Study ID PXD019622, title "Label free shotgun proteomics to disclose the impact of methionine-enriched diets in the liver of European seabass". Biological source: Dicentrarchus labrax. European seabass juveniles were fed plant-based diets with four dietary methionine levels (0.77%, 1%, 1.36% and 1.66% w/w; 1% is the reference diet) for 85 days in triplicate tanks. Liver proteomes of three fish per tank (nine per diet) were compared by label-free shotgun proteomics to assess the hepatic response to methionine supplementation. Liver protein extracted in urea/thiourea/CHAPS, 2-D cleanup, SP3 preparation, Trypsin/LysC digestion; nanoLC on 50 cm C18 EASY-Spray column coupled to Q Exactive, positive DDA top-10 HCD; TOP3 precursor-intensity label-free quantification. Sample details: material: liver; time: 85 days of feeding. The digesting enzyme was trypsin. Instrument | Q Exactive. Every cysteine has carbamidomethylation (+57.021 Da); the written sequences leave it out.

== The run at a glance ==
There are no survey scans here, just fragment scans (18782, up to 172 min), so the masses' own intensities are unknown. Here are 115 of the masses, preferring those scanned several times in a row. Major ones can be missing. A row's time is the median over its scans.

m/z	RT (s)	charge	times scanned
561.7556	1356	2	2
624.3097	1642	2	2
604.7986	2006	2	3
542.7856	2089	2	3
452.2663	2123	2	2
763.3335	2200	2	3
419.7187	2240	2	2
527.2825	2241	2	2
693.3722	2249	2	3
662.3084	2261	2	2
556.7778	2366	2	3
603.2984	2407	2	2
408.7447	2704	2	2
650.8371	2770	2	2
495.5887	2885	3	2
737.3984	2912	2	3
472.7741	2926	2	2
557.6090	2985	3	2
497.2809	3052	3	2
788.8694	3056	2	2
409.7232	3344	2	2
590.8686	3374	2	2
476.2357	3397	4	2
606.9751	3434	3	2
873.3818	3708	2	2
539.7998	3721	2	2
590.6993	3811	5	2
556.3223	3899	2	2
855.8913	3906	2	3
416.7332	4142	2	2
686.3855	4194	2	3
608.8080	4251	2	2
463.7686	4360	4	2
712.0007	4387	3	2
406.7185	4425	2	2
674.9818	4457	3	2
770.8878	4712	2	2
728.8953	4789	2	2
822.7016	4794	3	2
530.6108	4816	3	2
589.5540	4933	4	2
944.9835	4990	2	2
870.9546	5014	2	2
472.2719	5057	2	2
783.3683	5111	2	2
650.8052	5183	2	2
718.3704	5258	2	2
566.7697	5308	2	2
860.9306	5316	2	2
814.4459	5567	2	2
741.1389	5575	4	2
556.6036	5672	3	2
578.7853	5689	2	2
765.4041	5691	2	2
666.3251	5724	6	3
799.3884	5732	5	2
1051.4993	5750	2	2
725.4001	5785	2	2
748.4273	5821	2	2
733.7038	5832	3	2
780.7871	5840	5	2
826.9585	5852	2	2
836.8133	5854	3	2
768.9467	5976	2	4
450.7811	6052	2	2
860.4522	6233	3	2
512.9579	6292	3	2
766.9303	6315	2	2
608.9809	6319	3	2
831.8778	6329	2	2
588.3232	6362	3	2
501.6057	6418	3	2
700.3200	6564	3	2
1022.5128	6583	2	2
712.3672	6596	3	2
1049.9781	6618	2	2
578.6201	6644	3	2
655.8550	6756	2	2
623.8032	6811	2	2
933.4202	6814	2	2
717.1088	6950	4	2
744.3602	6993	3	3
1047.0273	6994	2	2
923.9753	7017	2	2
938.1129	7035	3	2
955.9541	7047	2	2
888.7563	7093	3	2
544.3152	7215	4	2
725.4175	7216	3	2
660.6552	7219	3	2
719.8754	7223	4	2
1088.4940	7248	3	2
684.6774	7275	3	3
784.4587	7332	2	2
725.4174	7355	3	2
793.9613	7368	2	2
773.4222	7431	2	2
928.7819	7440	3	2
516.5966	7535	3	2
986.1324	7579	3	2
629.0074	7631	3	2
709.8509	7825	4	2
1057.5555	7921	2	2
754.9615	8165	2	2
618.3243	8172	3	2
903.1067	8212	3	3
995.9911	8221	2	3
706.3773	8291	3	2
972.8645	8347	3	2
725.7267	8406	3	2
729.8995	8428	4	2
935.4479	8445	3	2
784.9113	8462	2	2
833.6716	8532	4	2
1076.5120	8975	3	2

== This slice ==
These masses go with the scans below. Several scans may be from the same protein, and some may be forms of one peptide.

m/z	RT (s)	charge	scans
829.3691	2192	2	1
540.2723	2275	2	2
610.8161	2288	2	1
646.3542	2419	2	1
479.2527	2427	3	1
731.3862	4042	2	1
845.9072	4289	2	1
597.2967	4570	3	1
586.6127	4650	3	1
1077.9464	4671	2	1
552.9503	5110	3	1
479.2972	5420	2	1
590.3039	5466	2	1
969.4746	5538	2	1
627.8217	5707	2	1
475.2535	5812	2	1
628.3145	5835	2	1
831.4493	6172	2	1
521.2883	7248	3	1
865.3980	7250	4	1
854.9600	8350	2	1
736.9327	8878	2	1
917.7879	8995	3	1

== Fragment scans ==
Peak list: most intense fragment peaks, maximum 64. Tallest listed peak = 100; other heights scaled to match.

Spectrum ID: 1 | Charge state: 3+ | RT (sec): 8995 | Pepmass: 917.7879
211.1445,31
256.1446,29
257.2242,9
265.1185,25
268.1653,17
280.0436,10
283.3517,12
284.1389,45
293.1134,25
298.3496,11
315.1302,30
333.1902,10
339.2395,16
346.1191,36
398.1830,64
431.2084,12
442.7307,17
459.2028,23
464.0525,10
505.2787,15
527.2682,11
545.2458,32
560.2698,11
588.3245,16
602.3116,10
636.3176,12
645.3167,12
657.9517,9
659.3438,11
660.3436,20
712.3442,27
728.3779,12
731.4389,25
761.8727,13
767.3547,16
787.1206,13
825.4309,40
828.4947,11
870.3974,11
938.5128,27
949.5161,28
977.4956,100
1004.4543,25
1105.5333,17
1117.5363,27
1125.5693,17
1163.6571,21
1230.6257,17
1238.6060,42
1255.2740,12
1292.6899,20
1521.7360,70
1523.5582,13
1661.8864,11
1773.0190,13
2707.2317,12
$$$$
Shortlist:
1. YEPIGVCGQIIPWNFPLMMTAWK 99%
Fragment ions: 265.1185 a2, 268.1653 internal PIG, 293.1134 b2, 333.1902 y2, 346.1191 internal CGQ, 398.1830 internal PWN, 459.2028 internal CGQI, 505.2787 y4, 527.2682 internal PIGVC, 560.2698 b5, 636.3176 y5, 659.3438 b6, 767.3547 y6, 977.4956 y8, 1004.4543 b9, 1117.5363 b10, 1230.6257 b11, 1238.6060 y10, 1521.7360 y12

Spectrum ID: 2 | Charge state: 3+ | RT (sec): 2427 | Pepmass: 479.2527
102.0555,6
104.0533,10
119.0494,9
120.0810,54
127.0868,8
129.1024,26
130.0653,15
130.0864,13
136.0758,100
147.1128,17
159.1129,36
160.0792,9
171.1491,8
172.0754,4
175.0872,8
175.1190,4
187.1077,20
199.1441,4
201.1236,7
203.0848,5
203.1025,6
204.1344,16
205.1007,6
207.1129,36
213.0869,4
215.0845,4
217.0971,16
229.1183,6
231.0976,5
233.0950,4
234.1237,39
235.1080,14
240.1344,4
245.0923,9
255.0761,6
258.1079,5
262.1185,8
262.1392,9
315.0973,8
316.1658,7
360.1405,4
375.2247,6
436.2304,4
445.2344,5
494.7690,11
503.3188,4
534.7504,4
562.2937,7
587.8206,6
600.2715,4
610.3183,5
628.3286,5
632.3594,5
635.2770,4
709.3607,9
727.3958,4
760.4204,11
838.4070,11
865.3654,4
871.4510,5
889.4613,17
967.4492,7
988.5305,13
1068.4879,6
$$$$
Shortlist:
1. NFSVVEQEKIDK 99%
Fragment ions: 102.0555 immonium E, 120.0810 immonium F, 129.1024 y1-H2O, 130.0864 y1-NH3, 147.1128 y1, 234.1237 a2, 245.0923 b2-NH3, 262.1185 b2, 262.1392 y2, 375.2247 y3, 436.2304 y7-H2O²⁺, 445.2344 y7²⁺, 494.7690 y8²⁺, 503.3188 y4, 587.8206 y10²⁺, 632.3594 y5, 760.4204 y6, 871.4510 y7-H2O, 889.4613 y7, 988.5305 y8
Further peaks fit a co-eluting peptide: YAMTEEFSRDGK (3+, m/z 478.55): 204.1344 y2, 235.1080 b2, 562.2937 y5, 709.3607 y6, 838.4070 y7, 967.4492 y8, 1068.4879 y9

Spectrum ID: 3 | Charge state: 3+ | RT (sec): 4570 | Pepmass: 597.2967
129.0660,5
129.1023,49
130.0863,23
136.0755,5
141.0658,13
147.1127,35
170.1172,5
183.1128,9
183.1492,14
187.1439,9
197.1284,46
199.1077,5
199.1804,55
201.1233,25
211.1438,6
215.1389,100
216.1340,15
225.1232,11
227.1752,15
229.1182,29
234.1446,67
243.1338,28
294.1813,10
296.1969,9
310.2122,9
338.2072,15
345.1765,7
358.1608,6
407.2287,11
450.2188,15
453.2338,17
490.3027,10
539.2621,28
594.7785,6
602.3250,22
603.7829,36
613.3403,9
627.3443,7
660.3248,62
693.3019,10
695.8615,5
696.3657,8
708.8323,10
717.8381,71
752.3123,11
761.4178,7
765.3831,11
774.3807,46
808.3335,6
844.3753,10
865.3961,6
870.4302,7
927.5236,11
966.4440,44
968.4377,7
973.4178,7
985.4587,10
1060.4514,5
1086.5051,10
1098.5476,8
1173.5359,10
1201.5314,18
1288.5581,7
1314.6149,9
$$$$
Shortlist:
1. ELLDLELRDGGESESK 99%
Fragment ions: 129.1023 y1-H2O, 130.0863 y1-NH3, 147.1127 y1, 199.1804 internal LL-CO, 201.1233 internal LD-CO, 215.1389 a2, 216.1340 y2-H2O, 225.1232 b2-H2O, 227.1752 internal LL, 229.1182 internal LD, 234.1446 y2, 243.1338 b2, 338.2072 b3-H2O, 345.1765 y3-H2O, 358.1608 internal DLE, 450.2188 y4, 453.2338 b4-H2O, 539.2621 y10²⁺, 594.7785 y11-H2O²⁺, 603.7829 y11²⁺, 660.3248 y12²⁺, 693.3019 y7, 708.8323 y13-H2O²⁺, 717.8381 y13²⁺, 774.3807 y14²⁺, 808.3335 y8

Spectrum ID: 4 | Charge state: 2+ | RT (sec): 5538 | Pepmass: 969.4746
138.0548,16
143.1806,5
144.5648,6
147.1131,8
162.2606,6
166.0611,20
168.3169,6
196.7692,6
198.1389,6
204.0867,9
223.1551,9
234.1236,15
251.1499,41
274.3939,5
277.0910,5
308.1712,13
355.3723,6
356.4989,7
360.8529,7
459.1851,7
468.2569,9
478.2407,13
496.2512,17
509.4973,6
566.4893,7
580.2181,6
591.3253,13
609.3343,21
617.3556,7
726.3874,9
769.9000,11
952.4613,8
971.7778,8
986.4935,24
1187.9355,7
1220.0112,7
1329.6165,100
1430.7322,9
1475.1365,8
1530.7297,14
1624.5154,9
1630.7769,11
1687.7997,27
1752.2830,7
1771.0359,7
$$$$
Shortlist:
1. IHGTSIPMDGEYLTFTR 90%
Fragment ions: 223.1551 a2, 251.1499 b2, 308.1712 b3, 468.2569 a5, 478.2407 b5-H2O, 496.2512 b5, 591.3253 b6-H2O, 609.3343 b6, 952.4613 b9, 986.4935 y8, 1329.6165 y11, 1630.7769 y14, 1687.7997 y15

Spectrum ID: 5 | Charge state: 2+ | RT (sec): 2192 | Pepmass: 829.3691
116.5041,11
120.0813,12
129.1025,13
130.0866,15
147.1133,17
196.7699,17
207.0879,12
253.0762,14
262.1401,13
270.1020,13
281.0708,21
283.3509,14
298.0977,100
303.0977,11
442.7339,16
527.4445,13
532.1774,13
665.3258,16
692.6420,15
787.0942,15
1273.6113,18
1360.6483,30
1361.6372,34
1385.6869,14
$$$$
Shortlist:
1. CHSSSASYLFQQDK 90%
Fragment ions: 120.0813 immonium F, 129.1025 y1-H2O, 130.0866 y1-NH3, 147.1133 y1, 262.1401 y2, 270.1020 a2, 298.0977 b2, 665.3258 y5, 1273.6113 y11, 1360.6483 y12

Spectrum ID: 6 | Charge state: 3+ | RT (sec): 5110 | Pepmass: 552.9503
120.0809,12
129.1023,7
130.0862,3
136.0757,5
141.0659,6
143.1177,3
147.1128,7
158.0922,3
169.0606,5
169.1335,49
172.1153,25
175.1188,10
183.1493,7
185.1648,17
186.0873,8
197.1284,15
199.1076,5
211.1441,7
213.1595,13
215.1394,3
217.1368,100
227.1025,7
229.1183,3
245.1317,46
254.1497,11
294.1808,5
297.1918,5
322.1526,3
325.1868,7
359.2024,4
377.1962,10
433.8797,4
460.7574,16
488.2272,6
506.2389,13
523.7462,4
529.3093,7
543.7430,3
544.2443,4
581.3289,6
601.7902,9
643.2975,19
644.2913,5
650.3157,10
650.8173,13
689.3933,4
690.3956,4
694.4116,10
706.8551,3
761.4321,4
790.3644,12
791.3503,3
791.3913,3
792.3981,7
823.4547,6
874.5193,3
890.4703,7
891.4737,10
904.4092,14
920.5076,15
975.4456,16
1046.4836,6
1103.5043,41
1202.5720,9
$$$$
Shortlist: none found

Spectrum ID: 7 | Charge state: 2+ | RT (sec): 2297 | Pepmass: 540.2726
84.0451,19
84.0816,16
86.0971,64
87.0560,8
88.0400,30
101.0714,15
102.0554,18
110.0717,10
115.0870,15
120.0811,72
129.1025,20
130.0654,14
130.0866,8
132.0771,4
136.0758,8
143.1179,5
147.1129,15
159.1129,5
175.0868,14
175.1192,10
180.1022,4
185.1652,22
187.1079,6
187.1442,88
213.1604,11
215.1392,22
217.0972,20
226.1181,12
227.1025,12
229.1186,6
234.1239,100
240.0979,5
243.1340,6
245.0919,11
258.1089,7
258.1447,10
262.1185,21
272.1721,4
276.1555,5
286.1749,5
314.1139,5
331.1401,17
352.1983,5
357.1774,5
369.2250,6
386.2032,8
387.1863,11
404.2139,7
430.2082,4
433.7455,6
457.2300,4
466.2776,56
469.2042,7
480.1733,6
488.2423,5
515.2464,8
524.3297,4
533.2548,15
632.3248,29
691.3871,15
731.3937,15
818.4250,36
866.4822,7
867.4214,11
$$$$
Relative to scan 2, this peptide measures about 356.21 Da lighter. The peaks in common include scan 2's b2 and y1. Shifted by that mass: that scan's y5 to 276.1555 (y2 here), y6 to 404.2139 (y3 here), y7 to 533.2548 (y4 here), y8 to 632.3248 (y5 here).
Shortlist:
1. NFSVVEQEK 99%
Fragment ions: 84.0451 immonium E-H2O, 84.0816 immonium K-NH3, 87.0560 a1, 101.0714 immonium Q, 102.0554 immonium E, 120.0811 immonium F, 129.1025 y1-H2O, 130.0866 y1-NH3, 147.1129 y1, 234.1239 a2, 245.0919 b2-NH3, 258.1447 y2-H2O, 262.1185 b2, 276.1555 y2, 286.1749 internal SVV, 331.1401 b3-H2O, 357.1774 internal VEQ, 386.2032 y3-H2O, 387.1863 y3-NH3, 404.2139 y3, 430.2082 b4-H2O, 515.2464 y4-H2O, 533.2548 y4, 632.3248 y5, 731.3937 y6, 818.4250 y7

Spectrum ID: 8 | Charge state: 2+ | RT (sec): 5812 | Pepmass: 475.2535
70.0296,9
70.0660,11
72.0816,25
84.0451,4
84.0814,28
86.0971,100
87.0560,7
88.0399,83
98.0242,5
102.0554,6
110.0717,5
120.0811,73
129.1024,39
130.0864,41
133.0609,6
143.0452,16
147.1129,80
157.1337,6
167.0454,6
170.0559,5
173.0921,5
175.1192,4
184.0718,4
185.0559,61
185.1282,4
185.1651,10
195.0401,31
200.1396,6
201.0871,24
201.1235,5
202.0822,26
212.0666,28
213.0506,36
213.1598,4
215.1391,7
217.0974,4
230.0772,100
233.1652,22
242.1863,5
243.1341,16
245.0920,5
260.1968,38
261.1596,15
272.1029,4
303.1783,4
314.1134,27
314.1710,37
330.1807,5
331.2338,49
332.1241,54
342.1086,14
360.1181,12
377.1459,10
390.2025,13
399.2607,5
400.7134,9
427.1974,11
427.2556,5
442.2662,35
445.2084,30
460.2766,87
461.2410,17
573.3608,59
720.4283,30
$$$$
Shortlist:
1. DNFLEALK 99%
Fragment ions: 84.0451 immonium E-H2O, 84.0814 immonium K-NH3, 86.0971 immonium L/I, 87.0560 immonium N, 88.0399 a1, 102.0554 immonium E, 120.0811 immonium F, 129.1024 y1-H2O, 130.0864 y1-NH3, 147.1129 y1, 157.1337 internal AL-CO, 173.0921 internal EA-CO, 185.1282 internal AL, 201.0871 internal EA, 202.0822 a2, 212.0666 b2-H2O, 213.0506 b2-NH3, 215.1391 internal LE-CO, 230.0772 b2, 233.1652 internal FL-CO, 242.1863 y2-H2O, 243.1341 internal LE, 260.1968 y2, 261.1596 internal FL, 314.1710 internal LEA, 331.2338 y3, 360.1181 b3-NH3, 377.1459 b3, 390.2025 internal FLE, 427.2556 internal LEAL, 442.2662 y4-H2O, 460.2766 y4, 461.2410 internal FLEA, 573.3608 y5, 720.4283 y6

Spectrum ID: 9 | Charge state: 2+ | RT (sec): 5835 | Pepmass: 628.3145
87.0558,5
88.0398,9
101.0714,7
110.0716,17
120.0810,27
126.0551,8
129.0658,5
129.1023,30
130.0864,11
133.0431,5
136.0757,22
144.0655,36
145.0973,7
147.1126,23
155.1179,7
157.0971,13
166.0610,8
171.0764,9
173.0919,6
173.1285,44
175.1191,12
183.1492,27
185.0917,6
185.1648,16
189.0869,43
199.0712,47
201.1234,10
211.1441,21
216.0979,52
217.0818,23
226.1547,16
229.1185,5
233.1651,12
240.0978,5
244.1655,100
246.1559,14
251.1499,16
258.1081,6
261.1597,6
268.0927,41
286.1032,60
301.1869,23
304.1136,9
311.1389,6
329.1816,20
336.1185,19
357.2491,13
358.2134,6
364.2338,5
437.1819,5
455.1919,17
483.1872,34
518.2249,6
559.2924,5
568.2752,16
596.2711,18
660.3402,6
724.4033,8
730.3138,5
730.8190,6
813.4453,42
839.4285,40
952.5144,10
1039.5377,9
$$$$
Shortlist:
1. DTSLN[+0.9840]GYFIPK 99%
Fragment ions: 88.0398 a1, 120.0810 immonium F, 129.1023 y1-H2O, 130.0864 y1-NH3, 136.0757 immonium Y, 147.1126 y1, 189.0869 a2, 199.0712 b2-H2O, 217.0818 b2, 226.1547 y2-H2O, 244.1655 y2, 286.1032 b3-H2O, 304.1136 b3, 336.1185 internal N[+0.9840]GY, 357.2491 y3, 358.2134 internal FIP, 483.1872 internal N[+0.9840]GYF, 724.4033 y6, 839.4285 y7, 952.5144 y8, 1039.5377 y9

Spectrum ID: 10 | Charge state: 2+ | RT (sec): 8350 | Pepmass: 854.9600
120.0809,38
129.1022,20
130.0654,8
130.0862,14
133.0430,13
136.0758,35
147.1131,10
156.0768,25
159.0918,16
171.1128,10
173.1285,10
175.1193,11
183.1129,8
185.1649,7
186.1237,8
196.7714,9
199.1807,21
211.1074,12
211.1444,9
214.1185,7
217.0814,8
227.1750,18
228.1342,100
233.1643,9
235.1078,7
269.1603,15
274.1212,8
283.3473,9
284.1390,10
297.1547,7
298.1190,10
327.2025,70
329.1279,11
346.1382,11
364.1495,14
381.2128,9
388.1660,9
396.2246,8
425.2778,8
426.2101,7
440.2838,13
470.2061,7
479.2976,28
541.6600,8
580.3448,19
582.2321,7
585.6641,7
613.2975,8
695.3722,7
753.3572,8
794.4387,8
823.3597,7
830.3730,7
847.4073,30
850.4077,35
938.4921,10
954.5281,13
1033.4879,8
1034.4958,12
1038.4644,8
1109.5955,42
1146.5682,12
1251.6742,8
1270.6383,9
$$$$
Shortlist:
1. INVLCPAFVDTPLLH 99%
Fragment ions: 120.0809 immonium F, 133.0430 immonium C(cam), 156.0768 y1, 211.1074 b2-NH3, 228.1342 b2, 269.1603 y2, 327.2025 b3, 329.1279 internal CPA, 425.2778 internal TPLL, 440.2838 b4, 479.2976 y4, 580.3448 y5, 695.3722 y6, 794.4387 y7, 1109.5955 y10

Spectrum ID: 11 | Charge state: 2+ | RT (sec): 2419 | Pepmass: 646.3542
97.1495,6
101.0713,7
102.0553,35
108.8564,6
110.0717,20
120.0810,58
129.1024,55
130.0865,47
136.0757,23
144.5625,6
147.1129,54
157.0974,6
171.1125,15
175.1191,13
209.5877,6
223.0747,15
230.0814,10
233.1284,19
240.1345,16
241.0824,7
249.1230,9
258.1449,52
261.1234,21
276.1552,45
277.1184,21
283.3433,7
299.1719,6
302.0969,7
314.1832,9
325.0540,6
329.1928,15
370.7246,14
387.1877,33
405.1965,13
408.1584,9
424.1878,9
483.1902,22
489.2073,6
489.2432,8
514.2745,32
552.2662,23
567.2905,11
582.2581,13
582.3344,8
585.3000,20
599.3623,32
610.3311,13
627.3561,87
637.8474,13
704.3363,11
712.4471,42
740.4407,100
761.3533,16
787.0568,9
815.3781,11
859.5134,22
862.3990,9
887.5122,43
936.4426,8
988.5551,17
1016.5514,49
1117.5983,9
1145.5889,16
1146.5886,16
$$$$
Shortlist:
1. RATANIIFEEK 99%
Fragment ions: 102.0553 immonium E, 120.0810 immonium F, 129.1024 y1-H2O, 130.0865 y1-NH3, 147.1129 y1, 249.1230 internal FE-CO, 258.1449 y2-H2O, 276.1552 y2, 277.1184 internal FE, 299.1719 internal ANI, 314.1832 b6²⁺, 329.1928 b3, 370.7246 b7²⁺, 387.1877 y3-H2O, 405.1965 y3, 514.2745 b5, 552.2662 y4, 599.3623 a6, 610.3311 b6-NH3, 627.3561 b6, 712.4471 a7, 740.4407 b7, 859.5134 a8, 887.5122 b8, 988.5551 a9, 1016.5514 b9, 1117.5983 y10-H2O, 1145.5889 b10, 1146.5886 b10+i

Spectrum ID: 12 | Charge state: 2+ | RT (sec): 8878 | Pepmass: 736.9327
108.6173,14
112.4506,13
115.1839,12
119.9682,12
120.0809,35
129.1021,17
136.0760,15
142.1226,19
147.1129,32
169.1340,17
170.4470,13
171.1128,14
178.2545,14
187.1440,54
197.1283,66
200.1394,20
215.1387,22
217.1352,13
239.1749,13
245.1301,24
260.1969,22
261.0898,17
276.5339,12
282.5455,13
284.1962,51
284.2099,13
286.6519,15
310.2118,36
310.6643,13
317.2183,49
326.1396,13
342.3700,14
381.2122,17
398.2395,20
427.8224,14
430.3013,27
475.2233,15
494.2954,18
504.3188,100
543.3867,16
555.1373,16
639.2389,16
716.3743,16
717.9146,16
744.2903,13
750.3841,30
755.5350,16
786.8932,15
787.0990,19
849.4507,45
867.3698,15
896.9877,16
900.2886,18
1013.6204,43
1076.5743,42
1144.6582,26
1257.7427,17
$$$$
Shortlist:
1. LGLLNIVMDPFLK 99%
Fragment ions: 120.0809 immonium F, 129.1021 y1-H2O, 147.1129 y1, 171.1128 b2, 260.1969 y2, 284.1962 b3, 398.2395 internal GLLN, 494.2954 b5-NH3, 504.3188 y4, 750.3841 y6, 849.4507 y7, 1076.5743 y9

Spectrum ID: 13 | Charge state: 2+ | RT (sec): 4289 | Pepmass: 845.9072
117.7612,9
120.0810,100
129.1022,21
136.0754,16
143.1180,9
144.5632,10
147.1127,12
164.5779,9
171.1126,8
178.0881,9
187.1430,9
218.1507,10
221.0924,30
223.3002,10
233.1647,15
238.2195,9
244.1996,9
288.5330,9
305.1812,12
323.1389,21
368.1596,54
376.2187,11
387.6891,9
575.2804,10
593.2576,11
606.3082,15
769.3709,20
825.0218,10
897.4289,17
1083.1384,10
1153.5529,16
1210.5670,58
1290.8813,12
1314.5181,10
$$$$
Shortlist:
1. YGFIGGAQQYTEASAK 99%
Fragment ions: 120.0810 immonium F, 129.1022 y1-H2O, 136.0754 immonium Y, 143.1180 internal IG-CO, 147.1127 y1, 171.1126 internal IG, 218.1507 y2, 221.0924 b2, 305.1812 y3, 368.1596 b3, 376.2187 y4, 606.3082 y6, 769.3709 y7, 897.4289 y8, 1153.5529 y11, 1210.5670 y12

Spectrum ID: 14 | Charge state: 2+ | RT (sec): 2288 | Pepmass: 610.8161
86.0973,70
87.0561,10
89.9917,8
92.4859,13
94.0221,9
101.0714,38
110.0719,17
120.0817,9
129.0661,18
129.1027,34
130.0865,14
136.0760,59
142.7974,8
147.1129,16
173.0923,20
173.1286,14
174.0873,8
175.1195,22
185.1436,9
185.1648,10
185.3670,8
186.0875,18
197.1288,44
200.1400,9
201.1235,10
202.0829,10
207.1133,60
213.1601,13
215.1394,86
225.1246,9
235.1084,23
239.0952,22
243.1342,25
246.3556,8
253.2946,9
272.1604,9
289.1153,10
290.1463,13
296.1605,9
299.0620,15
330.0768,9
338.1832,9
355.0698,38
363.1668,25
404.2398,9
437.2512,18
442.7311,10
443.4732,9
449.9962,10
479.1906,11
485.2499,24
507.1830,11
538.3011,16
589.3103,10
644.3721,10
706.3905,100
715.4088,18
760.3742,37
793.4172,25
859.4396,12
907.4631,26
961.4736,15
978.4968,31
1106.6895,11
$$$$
Shortlist:
1. EIANSPATVYR 99%
Fragment ions: 86.0973 immonium L/I, 87.0561 immonium N, 136.0760 immonium Y, 175.1195 y1, 215.1394 a2, 225.1246 b2-H2O, 243.1342 b2, 272.1604 internal ATV, 296.1605 b3-H2O, 338.1832 y2, 437.2512 y3, 538.3011 y4, 706.3905 y6, 793.4172 y7, 907.4631 y8, 961.4736 y9-NH3, 978.4968 y9

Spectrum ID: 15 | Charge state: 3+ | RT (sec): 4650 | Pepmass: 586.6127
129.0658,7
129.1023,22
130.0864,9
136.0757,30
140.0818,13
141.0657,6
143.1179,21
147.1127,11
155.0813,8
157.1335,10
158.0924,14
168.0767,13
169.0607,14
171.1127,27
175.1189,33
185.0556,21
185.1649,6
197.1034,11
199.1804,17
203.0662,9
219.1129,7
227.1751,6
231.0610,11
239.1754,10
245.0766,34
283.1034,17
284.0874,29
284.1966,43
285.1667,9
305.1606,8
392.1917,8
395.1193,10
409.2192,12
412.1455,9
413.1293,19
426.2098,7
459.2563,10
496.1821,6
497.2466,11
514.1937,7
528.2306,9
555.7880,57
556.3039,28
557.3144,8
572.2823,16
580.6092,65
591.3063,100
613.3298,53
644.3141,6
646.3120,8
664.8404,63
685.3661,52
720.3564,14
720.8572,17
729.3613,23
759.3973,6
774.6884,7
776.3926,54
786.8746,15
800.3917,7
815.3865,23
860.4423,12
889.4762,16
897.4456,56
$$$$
Shortlist:
1. QGDEFAGRPDLYSFR 99%
Fragment ions: 129.0658 internal AG, 136.0757 immonium Y, 158.0924 a2, 168.0767 b2-H2O, 169.0607 b2-NH3, 175.1189 y1, 219.1129 internal FA, 245.0766 internal DE, 283.1034 b3-H2O, 284.0874 b3-NH3, 285.1667 internal AGR, 305.1606 y2-NH3, 392.1917 y3-NH3, 409.2192 y3, 412.1455 b4-H2O, 413.1293 b4-NH3, 426.2098 internal GRPD, 528.2306 b10-H2O²⁺, 555.7880 y9²⁺, 572.2823 y4, 580.6092 precursor-H2O³⁺, 591.3063 y10²⁺, 664.8404 y11²⁺, 685.3661 y5, 720.3564 y12-H2O²⁺, 720.8572 y12-H2O²⁺+i, 729.3613 y12²⁺, 786.8746 y13²⁺, 800.3917 y6, 815.3865 y14²⁺, 897.4456 y7

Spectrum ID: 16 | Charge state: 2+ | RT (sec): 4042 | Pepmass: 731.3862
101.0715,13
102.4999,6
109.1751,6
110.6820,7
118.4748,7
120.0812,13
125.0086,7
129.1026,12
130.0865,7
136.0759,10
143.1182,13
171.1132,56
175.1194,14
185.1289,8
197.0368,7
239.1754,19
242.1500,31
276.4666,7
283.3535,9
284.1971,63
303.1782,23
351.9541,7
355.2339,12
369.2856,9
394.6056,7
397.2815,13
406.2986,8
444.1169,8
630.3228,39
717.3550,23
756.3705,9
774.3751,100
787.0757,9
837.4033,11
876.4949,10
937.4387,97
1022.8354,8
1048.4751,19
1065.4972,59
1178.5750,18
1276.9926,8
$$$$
Shortlist:
1. VALLQYGSPTEQR 99%
Fragment ions: 101.0715 immonium Q, 136.0759 immonium Y, 143.1182 a2, 171.1132 b2, 175.1194 y1, 185.1289 internal AL, 242.1500 internal LQ, 284.1971 b3, 303.1782 y2, 355.2339 internal LLQ, 369.2856 a4, 397.2815 b4, 630.3228 y5, 717.3550 y6, 756.3705 y7-H2O, 774.3751 y7, 937.4387 y8, 1048.4751 y9-NH3, 1065.4972 y9, 1178.5750 y10

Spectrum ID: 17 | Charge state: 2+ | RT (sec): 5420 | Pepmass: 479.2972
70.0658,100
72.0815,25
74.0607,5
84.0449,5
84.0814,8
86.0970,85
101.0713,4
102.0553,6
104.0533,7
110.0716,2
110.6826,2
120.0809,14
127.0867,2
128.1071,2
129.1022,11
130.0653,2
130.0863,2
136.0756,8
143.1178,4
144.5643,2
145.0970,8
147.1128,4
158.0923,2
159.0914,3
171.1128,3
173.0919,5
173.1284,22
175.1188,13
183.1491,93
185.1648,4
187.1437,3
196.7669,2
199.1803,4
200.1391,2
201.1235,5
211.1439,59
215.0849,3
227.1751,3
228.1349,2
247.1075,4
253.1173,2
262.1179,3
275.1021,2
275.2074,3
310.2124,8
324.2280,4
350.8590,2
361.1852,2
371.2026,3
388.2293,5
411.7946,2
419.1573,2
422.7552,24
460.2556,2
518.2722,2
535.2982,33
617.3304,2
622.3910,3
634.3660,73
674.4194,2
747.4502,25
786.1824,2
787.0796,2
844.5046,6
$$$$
Shortlist:
1. LPLVFNVR 65%
2. LPIVFNVR 30%
Fragment ions (best match): 70.0658 immonium P, 72.0815 immonium V, 86.0970 immonium L/I, 120.0809 immonium F, 158.0923 y1-NH3, 175.1188 y1, 183.1491 a2, 211.1439 b2, 262.1179 internal FN, 310.2124 internal PLV, 324.2280 b3, 361.1852 internal VFN, 371.2026 y3-NH3, 388.2293 y3, 422.7552 y7²⁺, 460.2556 internal VFNV, 518.2722 y4-NH3, 535.2982 y4, 634.3660 y5, 747.4502 y6, 844.5046 y7

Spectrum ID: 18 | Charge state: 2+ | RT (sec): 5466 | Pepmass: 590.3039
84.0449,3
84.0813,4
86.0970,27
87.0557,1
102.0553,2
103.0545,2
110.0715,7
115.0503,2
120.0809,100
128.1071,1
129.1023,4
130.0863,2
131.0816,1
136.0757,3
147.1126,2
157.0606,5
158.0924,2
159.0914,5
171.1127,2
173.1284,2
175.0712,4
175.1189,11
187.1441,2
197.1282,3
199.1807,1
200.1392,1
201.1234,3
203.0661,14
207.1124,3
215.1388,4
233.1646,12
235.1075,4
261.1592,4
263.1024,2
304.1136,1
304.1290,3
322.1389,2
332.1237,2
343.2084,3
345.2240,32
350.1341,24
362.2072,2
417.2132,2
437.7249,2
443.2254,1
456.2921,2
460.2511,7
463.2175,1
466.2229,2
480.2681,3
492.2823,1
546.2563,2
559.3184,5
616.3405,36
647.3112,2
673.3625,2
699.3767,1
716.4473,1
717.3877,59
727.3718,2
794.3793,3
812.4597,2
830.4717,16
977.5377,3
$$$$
Shortlist:
1. SDFLTGVDGIR 99%
Fragment ions: 86.0970 immonium L/I, 120.0809 immonium F, 158.0924 y1-NH3, 171.1127 internal GI, 175.0712 a2, 175.1189 y1, 187.1441 internal LT-CO, 197.1282 internal LT-H2O, 203.0661 b2, 215.1388 internal LT, 233.1646 internal FL-CO, 235.1075 internal DF-CO, 261.1592 internal FL, 263.1024 internal DF, 322.1389 a3, 332.1237 b3-H2O, 345.2240 y3, 350.1341 b3, 362.2072 internal FLT, 443.2254 y4-NH3, 460.2511 y4, 463.2175 b4, 480.2681 y9-H2O²⁺, 546.2563 b5-H2O, 559.3184 y5, 616.3405 y6, 699.3767 y7-H2O, 717.3877 y7, 812.4597 y8-H2O, 830.4717 y8, 977.5377 y9

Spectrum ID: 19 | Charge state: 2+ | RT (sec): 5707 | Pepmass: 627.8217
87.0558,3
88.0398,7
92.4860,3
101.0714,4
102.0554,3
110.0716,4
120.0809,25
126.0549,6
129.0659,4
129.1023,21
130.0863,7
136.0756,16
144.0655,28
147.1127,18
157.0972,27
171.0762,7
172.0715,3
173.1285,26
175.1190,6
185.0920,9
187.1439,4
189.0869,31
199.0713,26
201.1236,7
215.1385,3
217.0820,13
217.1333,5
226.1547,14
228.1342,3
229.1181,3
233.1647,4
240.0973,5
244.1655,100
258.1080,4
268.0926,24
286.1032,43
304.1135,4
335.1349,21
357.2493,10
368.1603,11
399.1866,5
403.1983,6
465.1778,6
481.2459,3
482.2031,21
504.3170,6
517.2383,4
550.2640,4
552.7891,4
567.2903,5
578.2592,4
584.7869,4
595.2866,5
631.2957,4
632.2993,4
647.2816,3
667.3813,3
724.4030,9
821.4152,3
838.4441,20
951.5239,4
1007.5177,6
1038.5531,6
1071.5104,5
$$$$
Compared with scan 9, this peptide measures about 0.99 Da lighter. Shared peaks include scan 9's b2, b3, y1, y2, y3 and y6. Shifted by that mass: scan 9's y7 to 838.4441, y8 to 951.5239, y9 to 1038.5531.
Shortlist:
1. DTSLNGYFIPK 99%
Fragment ions: 87.0558 immonium N, 88.0398 a1, 120.0809 immonium F, 129.1023 y1-H2O, 130.0863 y1-NH3, 136.0756 immonium Y, 147.1127 y1, 172.0715 internal NG, 173.1285 internal SL-CO, 189.0869 a2, 199.0713 b2-H2O, 201.1236 internal SL, 217.0820 b2, 226.1547 y2-H2O, 228.1342 internal LN, 244.1655 y2, 286.1032 b3-H2O, 304.1135 b3, 335.1349 internal NGY, 357.2493 y3, 368.1603 internal GYF, 399.1866 b4-H2O, 481.2459 internal GYFI, 482.2031 internal NGYF, 504.3170 y4, 667.3813 y5, 724.4030 y6, 821.4152 y7-NH3, 838.4441 y7, 951.5239 y8, 1038.5531 y9

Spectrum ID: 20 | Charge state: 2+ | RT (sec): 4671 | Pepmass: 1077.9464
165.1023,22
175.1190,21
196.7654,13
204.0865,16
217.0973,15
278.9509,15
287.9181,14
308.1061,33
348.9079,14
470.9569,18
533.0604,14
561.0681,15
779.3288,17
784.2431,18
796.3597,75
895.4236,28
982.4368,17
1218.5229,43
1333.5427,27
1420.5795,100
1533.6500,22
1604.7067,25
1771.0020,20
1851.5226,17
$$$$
Shortlist:
1. FCENALSDCYVGNGETYR 99%
Fragment ions: 175.1190 y1, 308.1061 b2, 779.3288 y7-NH3, 796.3597 y7, 895.4236 y8, 1218.5229 y10, 1333.5427 y11, 1420.5795 y12, 1533.6500 y13, 1604.7067 y14

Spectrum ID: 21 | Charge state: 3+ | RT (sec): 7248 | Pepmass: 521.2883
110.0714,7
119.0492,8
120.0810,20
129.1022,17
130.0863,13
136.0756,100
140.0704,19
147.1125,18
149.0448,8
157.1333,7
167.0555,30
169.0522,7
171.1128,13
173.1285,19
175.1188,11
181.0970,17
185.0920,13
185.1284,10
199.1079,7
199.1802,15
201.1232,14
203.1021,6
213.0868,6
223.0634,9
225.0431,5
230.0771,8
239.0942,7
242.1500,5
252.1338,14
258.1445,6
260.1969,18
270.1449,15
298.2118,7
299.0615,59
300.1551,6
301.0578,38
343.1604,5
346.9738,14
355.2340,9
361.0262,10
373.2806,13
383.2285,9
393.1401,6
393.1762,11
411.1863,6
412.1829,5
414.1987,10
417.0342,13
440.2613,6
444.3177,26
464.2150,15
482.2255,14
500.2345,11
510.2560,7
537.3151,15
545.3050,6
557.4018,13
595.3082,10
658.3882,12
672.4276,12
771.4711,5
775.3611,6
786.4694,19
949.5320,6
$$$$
Shortlist:
1. ETPTALYNDIALLK 99%
Fragment ions: 129.1022 y1-H2O, 130.0863 y1-NH3, 136.0756 immonium Y, 147.1125 y1, 203.1021 a2, 213.0868 b2-H2O, 252.1338 internal PTA-H2O, 260.1969 y2, 270.1449 internal PTA, 298.2118 internal IAL, 300.1551 a3, 343.1604 internal NDI, 373.2806 y3, 383.2285 internal PTAL, 393.1401 internal YND, 411.1863 b4-H2O, 414.1987 internal NDIA, 444.3177 y4, 482.2255 b5-H2O, 500.2345 b5, 557.4018 y5, 595.3082 b6-H2O, 672.4276 y6, 786.4694 y7, 949.5320 y8

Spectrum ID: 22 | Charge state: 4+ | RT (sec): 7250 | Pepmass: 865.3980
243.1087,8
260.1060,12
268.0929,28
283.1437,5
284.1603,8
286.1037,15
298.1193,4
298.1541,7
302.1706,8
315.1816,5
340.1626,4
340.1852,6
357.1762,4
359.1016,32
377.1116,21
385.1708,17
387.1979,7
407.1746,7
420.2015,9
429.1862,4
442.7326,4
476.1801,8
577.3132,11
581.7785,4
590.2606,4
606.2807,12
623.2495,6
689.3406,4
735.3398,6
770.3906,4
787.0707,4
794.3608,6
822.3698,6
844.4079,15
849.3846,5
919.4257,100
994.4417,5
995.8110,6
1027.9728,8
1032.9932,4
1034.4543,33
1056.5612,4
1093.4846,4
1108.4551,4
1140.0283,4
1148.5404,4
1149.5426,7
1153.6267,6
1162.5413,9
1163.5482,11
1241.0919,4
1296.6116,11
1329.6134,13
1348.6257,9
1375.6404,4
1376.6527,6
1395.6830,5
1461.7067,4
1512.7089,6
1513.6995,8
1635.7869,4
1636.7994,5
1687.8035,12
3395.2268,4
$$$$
Shortlist:
1. DTCVFINQWQINHDPELWKDPSSFNPDR 90%
Fragment ions: 243.1087 internal NQ, 260.1060 internal CV, 315.1816 internal WK, 340.1852 internal PEL, 359.1016 b3-H2O, 377.1116 b3, 387.1979 y3, 407.1746 internal CVF, 429.1862 internal NQW, 476.1801 b4, 581.7785 y10²⁺, 623.2495 b5, 735.3398 y6, 822.3698 y7, 844.4079 y14²⁺, 919.4257 y8, 1034.4543 y9, 1140.0283 b18-H2O²⁺, 1162.5413 y10, 1163.5482 y10+i, 1241.0919 y20²⁺, 1296.6116 y21-NH3²⁺, 1348.6257 y11, 1461.7067 y12, 1687.8035 y14

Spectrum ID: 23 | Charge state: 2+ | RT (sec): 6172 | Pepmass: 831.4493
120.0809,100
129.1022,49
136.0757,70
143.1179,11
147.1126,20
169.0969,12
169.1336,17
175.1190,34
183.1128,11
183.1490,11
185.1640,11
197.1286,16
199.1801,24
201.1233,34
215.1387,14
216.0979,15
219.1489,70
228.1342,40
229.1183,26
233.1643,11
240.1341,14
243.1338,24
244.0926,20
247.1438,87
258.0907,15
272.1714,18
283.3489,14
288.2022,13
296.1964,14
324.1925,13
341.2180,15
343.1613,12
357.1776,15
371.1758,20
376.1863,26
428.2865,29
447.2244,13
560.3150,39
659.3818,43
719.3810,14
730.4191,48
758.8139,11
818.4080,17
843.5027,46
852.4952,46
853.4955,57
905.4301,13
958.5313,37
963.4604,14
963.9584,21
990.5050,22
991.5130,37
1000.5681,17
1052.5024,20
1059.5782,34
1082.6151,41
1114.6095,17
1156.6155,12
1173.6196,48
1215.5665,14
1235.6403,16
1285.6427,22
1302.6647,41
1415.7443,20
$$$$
Shortlist:
1. FVIENTDLAVANSIR 99%
Fragment ions: 120.0809 immonium F, 175.1190 y1, 183.1128 internal SI-H2O, 201.1233 internal SI, 215.1387 internal IE-CO, 216.0979 internal NT, 219.1489 a2, 243.1338 internal IE, 244.0926 internal EN, 247.1438 b2, 288.2022 y2, 357.1776 internal IEN, 560.3150 y5, 659.3818 y6, 730.4191 y7, 843.5027 y8, 958.5313 y9, 1059.5782 y10, 1173.6196 b11, 1285.6427 y12-NH3, 1302.6647 y12, 1415.7443 y13
Further peaks fit a co-eluting peptide: DIFAYFSGDKDAQGK (2+, m/z 831.39): 147.1126 y1, 229.1183 b2, 376.1863 b3, 447.2244 b4, 905.4301 y9, 1052.5024 y10, 1215.5665 y11

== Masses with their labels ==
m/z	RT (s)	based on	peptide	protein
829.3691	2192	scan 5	CHSSSASYLFQQDK	Glutamate decarboxylase-like protein 1 (A0A8C4ERH6)
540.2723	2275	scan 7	NFSVVEQEK	Beta-enolase (A0A8C4E093)
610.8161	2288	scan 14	EIANSPATVYR	Collagen alpha-2(VI) chain (A0A8C4IHD7)
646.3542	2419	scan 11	RATANIIFEEK	reep5
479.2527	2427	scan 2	NFSVVEQEKIDK	Beta-enolase (A0A8C4E093)
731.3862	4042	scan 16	VALLQYGSPTEQR	Collagen alpha-2(VI) chain (A0A8C4IHD7)
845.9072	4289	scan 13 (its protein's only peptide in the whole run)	YGFIGGAQQYTEASAK	TBC1 domain family, member 10Aa (A0A8C4DFY6) (rests on one peptide)
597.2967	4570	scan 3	ELLDLELRDGGESESK	Glutamate decarboxylase-like protein 1 (A0A8C4ERH6)
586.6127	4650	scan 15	QGDEFAGRPDLYSFR	cyp1a1
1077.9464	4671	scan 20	FCENALSDCYVGNGETYR	trypsin (A0A8C4DH66)
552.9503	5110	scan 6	unlabelled	-
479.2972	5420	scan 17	LPLVFNVR (I or L uncertain)	UDP-glucuronosyltransferase (A0A8P4K1H8)
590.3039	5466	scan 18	SDFLTGVDGIR	Collagen alpha-2(VI) chain (A0A8C4IHD7)
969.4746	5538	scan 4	IHGTSIPMDGEYLTFTR	Aldehyde dehydrogenase 1 family, member A2 (A0A8C4GT73)
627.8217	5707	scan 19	DTSLNGYFIPK	cyp1a1
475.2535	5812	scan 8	DNFLEALK	UDP-glucuronosyltransferase (A0A8P4K1H8)
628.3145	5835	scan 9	DTSLN[+0.9840]GYFIPK	cyp1a1
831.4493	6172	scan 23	FVIENTDLAVANSIR	DNA-directed RNA polymerase II subunit RPB3 (A0A8C4ESS9)
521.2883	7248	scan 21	ETPTALYNDIALLK	trypsin (A0A8C4DH66)
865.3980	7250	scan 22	DTCVFINQWQINHDPELWKDPSSFNPDR	cyp1a1
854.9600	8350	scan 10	INVLCPAFVDTPLLH	hpgd
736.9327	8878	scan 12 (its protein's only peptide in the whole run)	LGLLNIVMDPFLK	gnpat (rests on one peptide)
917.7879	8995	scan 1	YEPIGVCGQIIPWNFPLMMTAWK	Aldehyde dehydrogenase 1 family, member A2 (A0A8C4GT73)

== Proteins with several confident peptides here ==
- Scans 1 and 4: 2 peptides of Aldehyde dehydrogenase 1 family, member A2 (A0A8C4GT73). These scans cover residues 185-224 of its 546 residues.
- Scans 2 and 7: 2 peptides of Beta-enolase (A0A8C4E093). These scans cover residues 108-119 of its 478 residues.
- Scans 3 and 5: 2 peptides of Glutamate decarboxylase-like protein 1 (LOC127367357, A0A8C4ERH6). These scans cover residues 57-72 and 332-345 of its 497 residues.
- Scans 8 and 17: 2 peptides of UDP-glucuronosyltransferase (LOC127376571, A0A8P4K1H8). These scans cover residues 166-173 and 421-428 of its 531 residues.
- Scans 9, 15, 19 and 22: 3 peptides of Cytochrome P450 1A1 (cyp1a1, P79716). These scans cover residues 104-118 and 399-437 of its 520 residues.
- Scans 14, 16 and 18: 3 peptides of Collagen alpha-2(VI) chain (A0A8C4IHD7). These scans cover residues 108-118, 196-206 and 886-898 of its 1029 residues.
- Scans 20 and 21: 2 peptides of trypsin (A0A8C4DH66). These scans cover residues 169-186 and 388-401 of its 542 residues.